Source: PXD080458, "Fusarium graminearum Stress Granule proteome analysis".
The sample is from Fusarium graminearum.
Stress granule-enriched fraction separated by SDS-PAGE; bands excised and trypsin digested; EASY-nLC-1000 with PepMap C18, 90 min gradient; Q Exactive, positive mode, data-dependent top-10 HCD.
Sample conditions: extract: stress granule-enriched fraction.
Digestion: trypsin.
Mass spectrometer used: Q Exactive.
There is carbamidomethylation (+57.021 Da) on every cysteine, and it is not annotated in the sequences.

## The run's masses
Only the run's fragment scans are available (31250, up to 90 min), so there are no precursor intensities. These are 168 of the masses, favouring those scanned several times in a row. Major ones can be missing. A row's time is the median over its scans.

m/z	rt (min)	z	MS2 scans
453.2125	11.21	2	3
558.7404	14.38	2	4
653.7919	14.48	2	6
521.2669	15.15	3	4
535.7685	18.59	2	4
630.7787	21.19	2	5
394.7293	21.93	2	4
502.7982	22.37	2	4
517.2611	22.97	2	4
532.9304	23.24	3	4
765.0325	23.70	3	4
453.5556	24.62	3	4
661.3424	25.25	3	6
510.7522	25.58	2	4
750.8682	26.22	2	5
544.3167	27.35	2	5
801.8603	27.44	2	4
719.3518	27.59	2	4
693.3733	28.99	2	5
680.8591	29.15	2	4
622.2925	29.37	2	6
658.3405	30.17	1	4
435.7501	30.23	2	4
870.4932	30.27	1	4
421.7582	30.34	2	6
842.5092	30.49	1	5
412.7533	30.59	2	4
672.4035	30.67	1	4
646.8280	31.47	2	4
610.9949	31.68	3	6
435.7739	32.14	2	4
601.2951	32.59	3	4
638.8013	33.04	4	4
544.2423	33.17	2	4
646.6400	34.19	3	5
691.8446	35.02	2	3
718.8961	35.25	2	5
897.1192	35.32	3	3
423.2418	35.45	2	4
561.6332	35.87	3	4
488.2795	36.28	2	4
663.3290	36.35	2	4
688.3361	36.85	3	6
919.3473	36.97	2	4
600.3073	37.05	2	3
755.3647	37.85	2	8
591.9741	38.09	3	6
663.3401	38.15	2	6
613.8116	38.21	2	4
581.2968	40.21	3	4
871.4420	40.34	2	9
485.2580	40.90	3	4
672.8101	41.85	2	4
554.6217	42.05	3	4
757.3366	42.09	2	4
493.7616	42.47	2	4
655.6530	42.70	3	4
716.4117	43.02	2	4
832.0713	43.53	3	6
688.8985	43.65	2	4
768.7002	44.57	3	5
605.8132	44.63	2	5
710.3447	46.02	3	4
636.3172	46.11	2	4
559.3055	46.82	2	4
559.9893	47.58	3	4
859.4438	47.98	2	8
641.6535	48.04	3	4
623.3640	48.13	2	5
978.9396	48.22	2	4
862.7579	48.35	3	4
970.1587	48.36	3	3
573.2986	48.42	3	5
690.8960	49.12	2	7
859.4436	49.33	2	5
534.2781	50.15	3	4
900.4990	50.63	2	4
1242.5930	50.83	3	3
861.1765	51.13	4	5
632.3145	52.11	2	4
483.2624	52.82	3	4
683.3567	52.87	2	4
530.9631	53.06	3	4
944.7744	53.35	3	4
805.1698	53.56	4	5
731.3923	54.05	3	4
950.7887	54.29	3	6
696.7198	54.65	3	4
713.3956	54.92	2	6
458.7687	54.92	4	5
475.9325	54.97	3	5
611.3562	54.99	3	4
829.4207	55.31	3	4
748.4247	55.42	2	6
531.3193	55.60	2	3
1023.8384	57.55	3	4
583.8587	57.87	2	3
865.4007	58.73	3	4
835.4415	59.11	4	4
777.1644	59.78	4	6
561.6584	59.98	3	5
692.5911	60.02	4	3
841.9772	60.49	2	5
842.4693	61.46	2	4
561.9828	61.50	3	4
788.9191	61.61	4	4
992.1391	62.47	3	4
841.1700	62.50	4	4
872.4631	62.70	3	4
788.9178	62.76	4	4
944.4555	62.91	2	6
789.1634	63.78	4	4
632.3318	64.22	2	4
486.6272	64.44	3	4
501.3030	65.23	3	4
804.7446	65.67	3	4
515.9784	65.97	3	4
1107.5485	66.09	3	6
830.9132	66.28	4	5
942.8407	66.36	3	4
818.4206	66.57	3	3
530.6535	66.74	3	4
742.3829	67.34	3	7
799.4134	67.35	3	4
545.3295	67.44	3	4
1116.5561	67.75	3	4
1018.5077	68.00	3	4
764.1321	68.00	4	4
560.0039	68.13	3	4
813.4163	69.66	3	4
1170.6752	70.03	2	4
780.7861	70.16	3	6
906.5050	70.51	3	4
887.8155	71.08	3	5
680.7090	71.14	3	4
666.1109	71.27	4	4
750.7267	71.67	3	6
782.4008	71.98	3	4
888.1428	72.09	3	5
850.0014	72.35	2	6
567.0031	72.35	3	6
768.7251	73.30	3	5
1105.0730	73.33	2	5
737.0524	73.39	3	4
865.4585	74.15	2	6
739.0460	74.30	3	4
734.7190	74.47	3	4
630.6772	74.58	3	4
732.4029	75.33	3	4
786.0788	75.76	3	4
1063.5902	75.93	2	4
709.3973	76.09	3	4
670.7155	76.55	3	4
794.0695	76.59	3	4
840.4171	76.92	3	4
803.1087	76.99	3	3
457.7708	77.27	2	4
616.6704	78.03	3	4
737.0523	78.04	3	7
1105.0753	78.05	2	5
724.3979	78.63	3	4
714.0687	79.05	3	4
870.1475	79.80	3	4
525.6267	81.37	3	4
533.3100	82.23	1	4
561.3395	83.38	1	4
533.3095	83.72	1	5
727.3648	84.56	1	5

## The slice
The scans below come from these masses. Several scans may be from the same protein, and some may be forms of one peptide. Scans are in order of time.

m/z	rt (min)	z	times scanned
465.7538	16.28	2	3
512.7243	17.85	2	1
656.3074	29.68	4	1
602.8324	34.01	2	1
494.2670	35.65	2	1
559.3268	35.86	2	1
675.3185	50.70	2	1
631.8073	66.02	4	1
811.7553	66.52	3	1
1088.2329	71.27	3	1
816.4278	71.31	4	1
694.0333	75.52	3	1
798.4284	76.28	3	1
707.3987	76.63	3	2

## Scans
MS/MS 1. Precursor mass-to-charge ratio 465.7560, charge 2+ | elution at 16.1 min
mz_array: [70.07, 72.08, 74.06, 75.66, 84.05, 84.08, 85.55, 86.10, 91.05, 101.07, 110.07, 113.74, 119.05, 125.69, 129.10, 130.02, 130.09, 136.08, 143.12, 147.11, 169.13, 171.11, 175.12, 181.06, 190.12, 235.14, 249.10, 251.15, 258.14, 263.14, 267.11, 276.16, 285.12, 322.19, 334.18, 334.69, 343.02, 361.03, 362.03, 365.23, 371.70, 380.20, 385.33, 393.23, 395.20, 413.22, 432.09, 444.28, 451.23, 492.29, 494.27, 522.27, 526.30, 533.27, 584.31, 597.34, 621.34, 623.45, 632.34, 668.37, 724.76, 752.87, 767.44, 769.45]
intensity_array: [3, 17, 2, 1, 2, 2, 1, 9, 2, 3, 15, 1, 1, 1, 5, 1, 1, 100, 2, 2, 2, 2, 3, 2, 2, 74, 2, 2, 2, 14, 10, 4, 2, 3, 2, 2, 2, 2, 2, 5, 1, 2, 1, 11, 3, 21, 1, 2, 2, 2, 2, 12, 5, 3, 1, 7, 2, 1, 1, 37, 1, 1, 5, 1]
First choice: YVAAIHEK (0.99)
Source protein: Uncharacterized protein (MDCFG202_LOCUS518628, A0A9N8RP59, Gibberella zeae)
Interpreted peaks: 72.08 V immonium, 84.05 E-H2O immonium, 84.08 K-NH3 immonium, 86.10 L/I immonium, 110.07 H immonium, 129.10 y1-H2O, 130.09 y1-NH3, 136.08 Y immonium, 143.12 VA-CO internal, 147.11 y1, 171.11 VA internal, 235.14 a2, 249.10 HE-H2O internal, 251.15 IH internal, 258.14 y2-H2O, 263.14 b2, 267.11 HE internal, 276.16 y2, 322.19 AIH internal, 334.18 b3, 334.69 y6^2, 380.20 IHE internal, 393.23 AAIH internal, 395.20 y3-H2O, 413.22 y3, 451.23 AIHE internal, 526.30 y4, 597.34 y5, 668.37 y6, 767.44 y7

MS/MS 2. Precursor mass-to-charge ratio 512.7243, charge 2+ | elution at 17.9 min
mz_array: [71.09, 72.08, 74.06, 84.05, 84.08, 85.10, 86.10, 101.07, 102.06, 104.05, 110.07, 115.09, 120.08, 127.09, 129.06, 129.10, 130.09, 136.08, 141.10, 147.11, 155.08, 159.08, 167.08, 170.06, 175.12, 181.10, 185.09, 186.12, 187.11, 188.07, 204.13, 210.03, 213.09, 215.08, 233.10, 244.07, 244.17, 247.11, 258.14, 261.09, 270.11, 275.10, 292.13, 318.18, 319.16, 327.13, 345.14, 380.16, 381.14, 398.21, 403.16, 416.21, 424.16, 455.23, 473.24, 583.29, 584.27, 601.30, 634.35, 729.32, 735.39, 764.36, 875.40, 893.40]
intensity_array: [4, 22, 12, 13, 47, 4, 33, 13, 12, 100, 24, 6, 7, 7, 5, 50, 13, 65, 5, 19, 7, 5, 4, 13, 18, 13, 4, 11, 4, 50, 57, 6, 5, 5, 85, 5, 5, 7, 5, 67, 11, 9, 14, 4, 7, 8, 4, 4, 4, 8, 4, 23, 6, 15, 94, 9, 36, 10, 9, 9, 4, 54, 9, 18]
First choice: MEYQGPDGK (0.99)
Source protein: Ubiquitin-activating enzyme E1 1 (FUG_LOCUS257625, A0A4V6J8J3, Gibberella zeae)
Interpreted peaks: 84.05 E-H2O immonium, 84.08 K-NH3 immonium, 101.07 Q immonium, 102.06 E immonium, 104.05 M immonium, 127.09 GP-CO internal, 129.10 y1-H2O, 130.09 y1-NH3, 136.08 Y immonium, 147.11 y1, 155.08 GP internal, 185.09 PD-CO internal, 186.12 y2-H2O, 187.11 y2-NH3, 204.13 y2, 213.09 PD internal, 233.10 a2, 261.09 b2, 270.11 GPD internal, 292.13 YQ internal, 319.16 y3, 327.13 GPDG internal, 416.21 y4, 424.16 b3, 455.23 y5-H2O, 473.24 y5, 583.29 y6-H2O, 584.27 y6-NH3, 601.30 y6, 764.36 y7, 875.40 y8-H2O, 893.40 y8

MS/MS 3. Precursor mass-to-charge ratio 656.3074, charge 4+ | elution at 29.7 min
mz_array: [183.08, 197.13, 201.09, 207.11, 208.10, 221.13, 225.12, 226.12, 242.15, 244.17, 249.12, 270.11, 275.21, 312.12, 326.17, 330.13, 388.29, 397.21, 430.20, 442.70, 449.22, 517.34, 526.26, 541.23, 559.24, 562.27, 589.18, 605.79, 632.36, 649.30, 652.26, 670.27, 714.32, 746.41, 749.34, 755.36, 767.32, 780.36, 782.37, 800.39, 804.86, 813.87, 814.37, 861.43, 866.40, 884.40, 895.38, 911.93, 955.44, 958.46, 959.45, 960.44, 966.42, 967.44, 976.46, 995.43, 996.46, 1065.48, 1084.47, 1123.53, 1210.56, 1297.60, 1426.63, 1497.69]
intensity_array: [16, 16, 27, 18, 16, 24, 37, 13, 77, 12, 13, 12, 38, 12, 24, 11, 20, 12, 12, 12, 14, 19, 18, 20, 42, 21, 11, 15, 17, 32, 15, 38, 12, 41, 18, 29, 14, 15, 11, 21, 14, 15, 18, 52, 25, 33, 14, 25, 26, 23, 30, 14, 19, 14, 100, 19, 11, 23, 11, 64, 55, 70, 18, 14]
First choice: IQADDKEPVEAESSFDDNDEIKK (0.99)
Source protein: Ubiquitin-activating enzyme E1 1 (FUG_LOCUS257625, A0A4V6J8J3, Gibberella zeae)
Interpreted peaks: 183.08 EA-H2O internal, 197.13 PV internal, 201.09 EA internal, 225.12 b2-NH3, 242.15 b2, 275.21 y2, 312.12 EAE-H2O internal, 326.17 EPV internal, 330.13 EAE internal, 388.29 y3, 397.21 PVEA internal, 449.22 b8^2, 517.34 y4, 526.26 PVEAE internal, 562.27 y9^2, 605.79 y10^2, 632.36 y5, 649.30 y11^2, 746.41 y6, 749.34 y13^2, 782.37 b7-H2O, 800.39 b7, 804.86 y14-H2O^2, 813.87 y14^2, 814.37 y14^2 iso1, 861.43 y7, 911.93 y16^2, 967.44 y17-H2O^2, 976.46 y8, 1123.53 y9, 1210.56 y10, 1297.60 y11, 1426.63 y12
Probably mixed in: TFVADSPEYER [z=2] - 249.12 b2, 780.36 y6, 895.38 y7, 966.42 y8, 1065.48 y9

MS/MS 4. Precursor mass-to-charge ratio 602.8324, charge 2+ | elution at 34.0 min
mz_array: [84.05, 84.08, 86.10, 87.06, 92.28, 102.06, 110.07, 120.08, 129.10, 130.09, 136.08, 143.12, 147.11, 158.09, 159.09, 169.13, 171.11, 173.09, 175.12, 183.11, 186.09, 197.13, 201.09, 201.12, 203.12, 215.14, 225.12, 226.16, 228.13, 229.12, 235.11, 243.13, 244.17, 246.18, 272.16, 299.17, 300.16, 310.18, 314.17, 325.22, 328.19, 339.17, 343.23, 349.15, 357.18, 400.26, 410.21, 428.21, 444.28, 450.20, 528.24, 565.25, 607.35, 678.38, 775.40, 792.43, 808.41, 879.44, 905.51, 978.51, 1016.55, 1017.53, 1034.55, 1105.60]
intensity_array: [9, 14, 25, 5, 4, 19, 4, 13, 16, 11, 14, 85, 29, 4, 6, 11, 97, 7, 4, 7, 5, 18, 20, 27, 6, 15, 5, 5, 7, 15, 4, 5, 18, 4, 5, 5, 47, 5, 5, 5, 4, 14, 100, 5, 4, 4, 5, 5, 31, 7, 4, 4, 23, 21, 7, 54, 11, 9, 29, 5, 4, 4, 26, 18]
First choice: VAELNAYTPVK (0.99)
Source protein: Ubiquitin-activating enzyme E1 1 (FUG_LOCUS257625, A0A4V6J8J3, Gibberella zeae)
Interpreted peaks: 84.05 E-H2O immonium, 84.08 K-NH3 immonium, 86.10 L/I immonium, 87.06 N immonium, 102.06 E immonium, 129.10 y1-H2O, 130.09 y1-NH3, 136.08 Y immonium, 143.12 a2, 147.11 y1, 158.09 NA-CO internal, 169.13 PV-CO internal, 171.11 b2, 173.09 AE-CO internal, 186.09 NA internal, 197.13 PV internal, 201.09 AE internal, 215.14 EL-CO internal, 225.12 EL-H2O internal, 228.13 LN internal, 235.11 AY internal, 243.13 EL internal, 246.18 y2, 272.16 a3, 299.17 LNA internal, 300.16 b3, 314.17 AEL internal, 325.22 y3-H2O, 339.17 ELN-H2O internal, 343.23 y3, 349.15 NAY internal, 357.18 ELN internal, 444.28 y4, 450.20 NAYT internal, 607.35 y5, 678.38 y6, 775.40 y7-NH3, 792.43 y7, 905.51 y8, 1016.55 y9-H2O, 1017.53 y9-NH3, 1034.55 y9, 1105.60 y10

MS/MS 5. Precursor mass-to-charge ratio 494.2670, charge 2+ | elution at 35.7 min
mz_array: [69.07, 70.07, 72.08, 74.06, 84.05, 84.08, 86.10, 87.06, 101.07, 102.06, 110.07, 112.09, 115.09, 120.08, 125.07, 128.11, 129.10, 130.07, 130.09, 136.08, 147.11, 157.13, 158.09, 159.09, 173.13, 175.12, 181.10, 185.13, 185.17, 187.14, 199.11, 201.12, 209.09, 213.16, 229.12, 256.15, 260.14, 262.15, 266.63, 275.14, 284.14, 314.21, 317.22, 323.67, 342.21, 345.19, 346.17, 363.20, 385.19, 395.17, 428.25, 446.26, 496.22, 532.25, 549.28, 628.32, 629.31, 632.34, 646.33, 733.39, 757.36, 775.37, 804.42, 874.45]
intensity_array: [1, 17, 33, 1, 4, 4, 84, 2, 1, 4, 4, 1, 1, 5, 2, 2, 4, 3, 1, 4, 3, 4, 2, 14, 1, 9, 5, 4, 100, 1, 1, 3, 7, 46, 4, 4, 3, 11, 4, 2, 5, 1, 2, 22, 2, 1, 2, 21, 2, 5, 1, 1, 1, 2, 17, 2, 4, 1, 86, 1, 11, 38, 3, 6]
First choice: LVEPWTSR (0.99)
Source protein: Uncharacterized protein (MDCFG202_LOCUS518628, A0A9N8RP59, Gibberella zeae)
Interpreted peaks: 70.07 P immonium, 72.08 V immonium, 74.06 T immonium, 84.05 E-H2O immonium, 86.10 L/I immonium, 102.06 E immonium, 112.09 R-NH3 immonium, 158.09 y1-NH3, 159.09 W immonium, 175.12 y1, 185.17 a2, 201.12 VE-CO internal, 213.16 b2, 229.12 VE internal, 256.15 PW-CO internal, 262.15 y2, 266.63 y4-NH3^2, 275.14 y4^2, 284.14 PW internal, 314.21 a3, 323.67 y5^2, 342.21 b3, 345.19 y3-H2O, 346.17 y3-NH3, 363.20 y3, 385.19 PWT internal, 532.25 y4-NH3, 549.28 y4, 628.32 y5-H2O, 629.31 y5-NH3, 646.33 y5, 757.36 y6-H2O, 775.37 y6, 874.45 y7

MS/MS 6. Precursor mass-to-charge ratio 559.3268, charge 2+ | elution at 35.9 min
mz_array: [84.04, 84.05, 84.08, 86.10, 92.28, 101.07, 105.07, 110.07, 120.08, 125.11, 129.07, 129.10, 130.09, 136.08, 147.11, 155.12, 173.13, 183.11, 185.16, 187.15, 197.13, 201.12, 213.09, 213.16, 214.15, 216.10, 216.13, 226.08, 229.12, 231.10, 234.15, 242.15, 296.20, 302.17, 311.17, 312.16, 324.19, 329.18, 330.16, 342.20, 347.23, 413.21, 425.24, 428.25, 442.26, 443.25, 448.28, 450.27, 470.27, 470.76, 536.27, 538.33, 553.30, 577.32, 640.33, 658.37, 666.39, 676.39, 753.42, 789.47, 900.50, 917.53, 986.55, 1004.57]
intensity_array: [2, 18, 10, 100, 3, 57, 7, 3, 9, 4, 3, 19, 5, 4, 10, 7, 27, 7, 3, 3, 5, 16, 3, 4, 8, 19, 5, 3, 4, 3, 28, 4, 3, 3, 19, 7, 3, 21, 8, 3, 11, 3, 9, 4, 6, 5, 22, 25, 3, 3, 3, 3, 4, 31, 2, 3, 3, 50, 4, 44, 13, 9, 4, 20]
First choice: LSQLVETISK (0.99)
Source protein: Ubiquitin-activating enzyme E1 1 (FUG_LOCUS257625, A0A4V6J8J3, Gibberella zeae)
Interpreted peaks: 84.05 E-H2O immonium, 84.08 K-NH3 immonium, 86.10 L/I immonium, 101.07 Q immonium, 129.10 y1-H2O, 130.09 y1-NH3, 147.11 y1, 173.13 a2, 183.11 b2-H2O, 185.16 LV-CO internal, 201.12 b2, 213.09 ET-H2O internal, 213.16 LV internal, 214.15 QL-CO internal, 216.10 SQ internal, 216.13 y2-H2O, 229.12 VE internal, 231.10 ET internal, 234.15 y2, 242.15 QL internal, 302.17 TIS internal, 311.17 b3-H2O, 312.16 b3-NH3, 324.19 LVE-H2O internal, 329.18 b3, 330.16 VET internal, 342.20 LVE internal, 347.23 y3, 425.24 b4-NH3, 428.25 SQLV internal, 442.26 b4, 443.25 LVET internal, 448.28 y4, 450.27 y8-H2O^2, 577.32 y5, 676.39 y6, 753.42 b7-H2O, 789.47 y7, 900.50 y8-NH3, 917.53 y8, 986.55 y9-H2O, 1004.57 y9

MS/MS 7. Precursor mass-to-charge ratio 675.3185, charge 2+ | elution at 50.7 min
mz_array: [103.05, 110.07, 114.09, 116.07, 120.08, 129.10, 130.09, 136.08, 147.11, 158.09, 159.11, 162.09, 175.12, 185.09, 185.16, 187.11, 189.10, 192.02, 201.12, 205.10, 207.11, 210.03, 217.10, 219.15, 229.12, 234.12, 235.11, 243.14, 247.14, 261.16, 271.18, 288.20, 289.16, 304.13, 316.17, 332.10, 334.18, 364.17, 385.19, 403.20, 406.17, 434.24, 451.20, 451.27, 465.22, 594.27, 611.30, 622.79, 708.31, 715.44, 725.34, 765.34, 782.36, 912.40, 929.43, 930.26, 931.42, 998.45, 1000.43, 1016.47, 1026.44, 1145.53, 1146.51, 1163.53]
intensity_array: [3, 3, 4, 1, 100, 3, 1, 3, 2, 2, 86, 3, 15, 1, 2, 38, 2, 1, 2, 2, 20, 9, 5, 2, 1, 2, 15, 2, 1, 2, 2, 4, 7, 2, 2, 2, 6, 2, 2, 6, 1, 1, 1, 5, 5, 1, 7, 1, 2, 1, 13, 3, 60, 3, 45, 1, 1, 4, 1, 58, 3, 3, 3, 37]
First choice: SVFSFGNCYLR (0.99)
Source protein: Uncharacterized protein (MDCFG202_LOCUS518628, A0A9N8RP59, Gibberella zeae)
Interpreted peaks: 120.08 F immonium, 136.08 Y immonium, 158.09 y1-NH3, 159.11 a2, 175.12 y1, 187.11 b2, 205.10 FG internal, 207.11 FS-CO internal, 217.10 FS-H2O internal, 219.15 VF-CO internal, 235.11 FS internal, 247.14 VF internal, 271.18 y2-NH3, 288.20 y2, 316.17 b3-H2O, 332.10 GNC internal, 334.18 b3, 403.20 b4-H2O, 406.17 SFGN internal, 434.24 y3-NH3, 451.27 y3, 465.22 y7^2, 594.27 y4-NH3, 611.30 y4, 725.34 y5, 765.34 y6-NH3, 782.36 y6, 912.40 y7-NH3, 929.43 y7, 998.45 y8-H2O, 1016.47 y8, 1145.53 y9-H2O, 1146.51 y9-NH3, 1163.53 y9

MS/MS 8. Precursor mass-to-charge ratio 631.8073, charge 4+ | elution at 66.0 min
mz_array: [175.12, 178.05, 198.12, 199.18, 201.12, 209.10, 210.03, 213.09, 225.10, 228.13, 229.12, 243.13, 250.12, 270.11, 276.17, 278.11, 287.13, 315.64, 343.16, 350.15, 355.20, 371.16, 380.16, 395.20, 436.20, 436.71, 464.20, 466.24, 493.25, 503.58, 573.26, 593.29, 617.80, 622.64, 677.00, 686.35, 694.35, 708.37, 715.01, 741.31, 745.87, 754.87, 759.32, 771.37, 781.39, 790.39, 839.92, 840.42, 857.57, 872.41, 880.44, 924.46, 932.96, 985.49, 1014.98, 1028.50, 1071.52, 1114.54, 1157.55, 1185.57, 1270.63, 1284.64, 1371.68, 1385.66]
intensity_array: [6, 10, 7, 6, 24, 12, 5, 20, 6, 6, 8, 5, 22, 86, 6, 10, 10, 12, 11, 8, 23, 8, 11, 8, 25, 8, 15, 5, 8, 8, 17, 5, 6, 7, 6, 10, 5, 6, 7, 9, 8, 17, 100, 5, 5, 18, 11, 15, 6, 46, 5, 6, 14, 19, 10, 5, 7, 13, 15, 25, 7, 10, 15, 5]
First choice: GPDINYWVAHSVAELIEGHCTR (0.99)
Source protein: Uncharacterized protein (MDCFG202_LOCUS518628, A0A9N8RP59, Gibberella zeae)
Interpreted peaks: 175.12 y1, 201.12 DI-CO internal, 209.10 AH internal, 213.09 PD internal, 225.10 HS internal, 228.13 IN internal, 229.12 DI internal, 243.13 EL internal, 250.12 NY-CO internal, 270.11 b3, 276.17 y2, 278.11 NY internal, 287.13 y4^2, 315.64 y5^2, 343.16 DIN internal, 350.15 YW internal, 371.16 y6-H2O^2, 380.16 y6^2, 395.20 VAHS internal, 436.20 y3, 436.71 y7^2, 464.20 NYW internal, 493.25 y8^2, 503.58 y13^3, 573.26 y4, 593.29 y10^2, 686.35 y12^2, 741.31 y6-H2O, 745.87 y13-H2O^2, 754.87 y13^2, 759.32 y6, 781.39 y14-H2O^2, 790.39 y14^2, 839.92 y15^2, 840.42 y15^2 iso1, 872.41 y7, 924.46 y16-NH3^2, 932.96 y16^2, 985.49 y8, 1071.52 y18^2, 1114.54 y9, 1185.57 y10, 1284.64 y11, 1371.68 y12

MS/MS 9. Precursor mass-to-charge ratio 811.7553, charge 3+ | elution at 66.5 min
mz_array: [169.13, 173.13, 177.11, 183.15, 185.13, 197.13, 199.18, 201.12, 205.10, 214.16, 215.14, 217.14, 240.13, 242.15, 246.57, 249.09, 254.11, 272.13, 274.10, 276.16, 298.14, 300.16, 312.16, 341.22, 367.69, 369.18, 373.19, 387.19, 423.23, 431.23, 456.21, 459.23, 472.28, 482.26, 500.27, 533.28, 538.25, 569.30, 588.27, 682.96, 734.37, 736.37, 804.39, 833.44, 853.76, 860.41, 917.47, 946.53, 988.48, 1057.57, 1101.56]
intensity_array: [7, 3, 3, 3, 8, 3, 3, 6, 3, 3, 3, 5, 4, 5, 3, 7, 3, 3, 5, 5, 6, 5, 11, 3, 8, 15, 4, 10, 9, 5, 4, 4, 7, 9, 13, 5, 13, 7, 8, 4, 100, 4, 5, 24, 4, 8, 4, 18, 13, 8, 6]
First choice: LADSLPSPSSLSGFQLVPVDFEK (0.90)
Source protein: Ubiquitin-activating enzyme E1 1 (FUG_LOCUS257625, A0A4V6J8J3, Gibberella zeae)
Interpreted peaks: 169.13 VP-CO internal, 173.13 SL-CO internal, 185.13 b2, 197.13 VP internal, 201.12 SL internal, 205.10 GF internal, 214.16 QL-CO internal, 242.15 QL internal, 254.11 SPS-H2O internal, 272.13 SPS internal, 276.16 y2, 300.16 b3, 312.16 PVD internal, 341.22 QLV internal, 367.69 y6^2, 369.18 b4-H2O, 387.19 b4, 423.23 y3, 459.23 PVDF internal, 472.28 a5, 482.26 b5-H2O, 500.27 b5, 538.25 y4, 569.30 PSPSSL internal, 588.27 PVDFE internal, 734.37 y6, 833.44 y7, 946.53 y8, 1057.57 y9-NH3

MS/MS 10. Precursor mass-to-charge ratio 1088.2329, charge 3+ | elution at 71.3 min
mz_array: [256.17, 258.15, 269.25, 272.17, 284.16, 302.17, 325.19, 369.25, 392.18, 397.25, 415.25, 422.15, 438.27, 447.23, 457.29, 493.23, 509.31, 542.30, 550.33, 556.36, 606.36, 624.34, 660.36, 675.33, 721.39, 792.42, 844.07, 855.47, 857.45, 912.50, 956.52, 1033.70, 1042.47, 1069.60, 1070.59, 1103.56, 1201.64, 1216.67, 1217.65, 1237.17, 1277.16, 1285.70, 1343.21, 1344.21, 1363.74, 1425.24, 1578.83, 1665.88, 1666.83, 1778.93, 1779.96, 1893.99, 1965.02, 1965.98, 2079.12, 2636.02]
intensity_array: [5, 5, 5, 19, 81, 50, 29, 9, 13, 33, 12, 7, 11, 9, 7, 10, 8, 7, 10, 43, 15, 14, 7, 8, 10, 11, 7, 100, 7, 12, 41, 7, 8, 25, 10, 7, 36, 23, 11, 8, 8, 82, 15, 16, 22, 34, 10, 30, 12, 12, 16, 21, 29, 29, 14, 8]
First choice: SLTLYDPAPVQIADLSSQFFLTPSDVGKPR (0.99)
Source protein: Ubiquitin-activating enzyme E1 1 (FUG_LOCUS257625, A0A4V6J8J3, Gibberella zeae)
Interpreted peaks: 272.17 y2, 284.16 b3-H2O, 302.17 b3, 325.19 PVQ internal, 392.18 LYD internal, 397.25 b4-H2O, 415.25 b4, 438.27 PVQI internal, 457.29 y4, 509.31 PVQIA internal, 556.36 y5, 606.36 PAPVQI internal, 624.34 PVQIAD internal, 675.33 b6-H2O, 855.47 y8, 956.52 y9, 1069.60 y10, 1103.56 y20^2, 1201.64 y22^2, 1216.67 y11, 1237.17 y23^2, 1277.16 y24-NH3^2, 1285.70 y24^2, 1343.21 y25^2, 1363.74 y12, 1578.83 y14, 1665.88 y15, 1778.93 y16, 1893.99 y17, 1965.02 y18

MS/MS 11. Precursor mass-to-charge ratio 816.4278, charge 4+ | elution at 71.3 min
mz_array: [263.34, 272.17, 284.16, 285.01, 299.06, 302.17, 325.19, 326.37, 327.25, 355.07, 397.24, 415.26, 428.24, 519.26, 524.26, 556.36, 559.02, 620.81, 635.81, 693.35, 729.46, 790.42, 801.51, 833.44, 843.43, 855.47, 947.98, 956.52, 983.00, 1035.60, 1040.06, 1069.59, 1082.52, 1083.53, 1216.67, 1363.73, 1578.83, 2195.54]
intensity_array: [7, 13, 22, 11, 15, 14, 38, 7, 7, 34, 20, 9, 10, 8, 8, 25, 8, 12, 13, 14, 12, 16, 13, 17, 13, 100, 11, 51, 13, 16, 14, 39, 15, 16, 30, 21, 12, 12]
Same neutral mass as scan 10, at another charge and at about the same time. Shared peaks include scan 10's y2, y5, y8, y9, y10, y11, y12 and y14.
First choice: SLTLYDPAPVQIADLSSQFFLTPSDVGKPR (0.90)
Source protein: Ubiquitin-activating enzyme E1 1 (FUG_LOCUS257625, A0A4V6J8J3, Gibberella zeae)
Interpreted peaks: 272.17 y2, 284.16 b3-H2O, 302.17 b3, 325.19 PVQ internal, 397.24 b4-H2O, 415.26 b4, 428.24 y8^2, 556.36 y5, 693.35 b6, 833.44 y15^2, 843.43 b8-H2O, 855.47 y8, 956.52 y9, 983.00 y18^2, 1069.59 y10, 1216.67 y11, 1363.73 y12, 1578.83 y14

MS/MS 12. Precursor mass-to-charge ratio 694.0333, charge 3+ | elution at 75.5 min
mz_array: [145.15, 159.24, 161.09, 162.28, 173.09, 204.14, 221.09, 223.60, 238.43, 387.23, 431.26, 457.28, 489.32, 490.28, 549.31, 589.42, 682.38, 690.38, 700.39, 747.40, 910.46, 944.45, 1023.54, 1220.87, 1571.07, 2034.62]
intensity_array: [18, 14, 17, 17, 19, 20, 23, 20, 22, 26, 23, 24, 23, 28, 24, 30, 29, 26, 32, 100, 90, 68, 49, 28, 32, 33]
First choice: TALTEALEDILYGSTAGAVGK (0.99)
Source protein: Uncharacterized protein (FUG_LOCUS257854, A0A2H3FX22, Gibberella zeae)
Interpreted peaks: 173.09 b2, 204.14 y2, 221.09 YG internal, 387.23 b4, 431.26 y5, 682.38 b7-H2O, 690.38 y8, 700.39 b7, 747.40 y9, 910.46 y10, 944.45 b9, 1023.54 y11

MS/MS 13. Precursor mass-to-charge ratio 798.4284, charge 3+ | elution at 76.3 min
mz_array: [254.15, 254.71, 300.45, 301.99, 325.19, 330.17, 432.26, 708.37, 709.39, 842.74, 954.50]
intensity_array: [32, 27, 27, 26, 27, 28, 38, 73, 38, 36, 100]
First choice: GITAPLVGAAAETSSLFVFESLGR (0.60)
Source protein: Uncharacterized protein (FUG_LOCUS257854, A0A2H3FX22, Gibberella zeae), if the peptide is right
Interpreted peaks: 254.15 b3-H2O, 325.19 b4-H2O, 432.26 y4, 708.37 y6, 954.50 y8

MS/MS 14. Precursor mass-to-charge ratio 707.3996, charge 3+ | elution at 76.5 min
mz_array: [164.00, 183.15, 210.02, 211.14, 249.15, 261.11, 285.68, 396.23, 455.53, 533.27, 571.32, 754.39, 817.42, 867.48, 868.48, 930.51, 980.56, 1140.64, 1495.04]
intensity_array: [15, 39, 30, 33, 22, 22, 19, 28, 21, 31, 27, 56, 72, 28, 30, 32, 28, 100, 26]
First choice: no peptide assigned

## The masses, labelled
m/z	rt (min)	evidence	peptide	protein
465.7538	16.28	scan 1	YVAAIHEK	Uncharacterized protein (A0A9N8RP59)
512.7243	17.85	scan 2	MEYQGPDGK	Ubiquitin-activating enzyme E1 1 (A0A4V6J8J3)
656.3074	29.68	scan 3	IQADDKEPVEAESSFDDNDEIKK	Ubiquitin-activating enzyme E1 1 (A0A4V6J8J3)
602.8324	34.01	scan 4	VAELNAYTPVK	Ubiquitin-activating enzyme E1 1 (A0A4V6J8J3)
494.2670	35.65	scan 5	LVEPWTSR	Uncharacterized protein (A0A9N8RP59)
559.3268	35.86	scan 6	LSQLVETISK	Ubiquitin-activating enzyme E1 1 (A0A4V6J8J3)
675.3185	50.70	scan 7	SVFSFGNCYLR	Uncharacterized protein (A0A9N8RP59)
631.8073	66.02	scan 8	GPDINYWVAHSVAELIEGHCTR	Uncharacterized protein (A0A9N8RP59)
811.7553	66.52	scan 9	LADSLPSPSSLSGFQLVPVDFEK	Ubiquitin-activating enzyme E1 1 (A0A4V6J8J3)
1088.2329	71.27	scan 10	SLTLYDPAPVQIADLSSQFFLTPSDVGKPR	Ubiquitin-activating enzyme E1 1 (A0A4V6J8J3)
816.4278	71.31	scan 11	SLTLYDPAPVQIADLSSQFFLTPSDVGKPR	Ubiquitin-activating enzyme E1 1 (A0A4V6J8J3)
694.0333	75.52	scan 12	TALTEALEDILYGSTAGAVGK	Uncharacterized protein (A0A2H3FX22)
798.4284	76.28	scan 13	GITAPLVGAAAETSSLFVFESLGR (uncertain)	Uncharacterized protein (A0A2H3FX22), if the peptide is right
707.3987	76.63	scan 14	unknown	-

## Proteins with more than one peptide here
- Scans 1, 5, 7 and 8: 4 peptides of Uncharacterized protein (MDCFG202_LOCUS518628, A0A9N8RP59, Gibberella zeae). These scans cover residues 180-195, 290-300 and 305-326 of its 358 residues.
- Scans 2, 3, 4, 6, 9, 10 and 11: 6 peptides of Ubiquitin-activating enzyme E1 1 (FUG_LOCUS257625, A0A4V6J8J3, Gibberella zeae). These scans cover residues 75-104, 112-122, 784-829, 923-931 and 990-999 of its 1033 residues.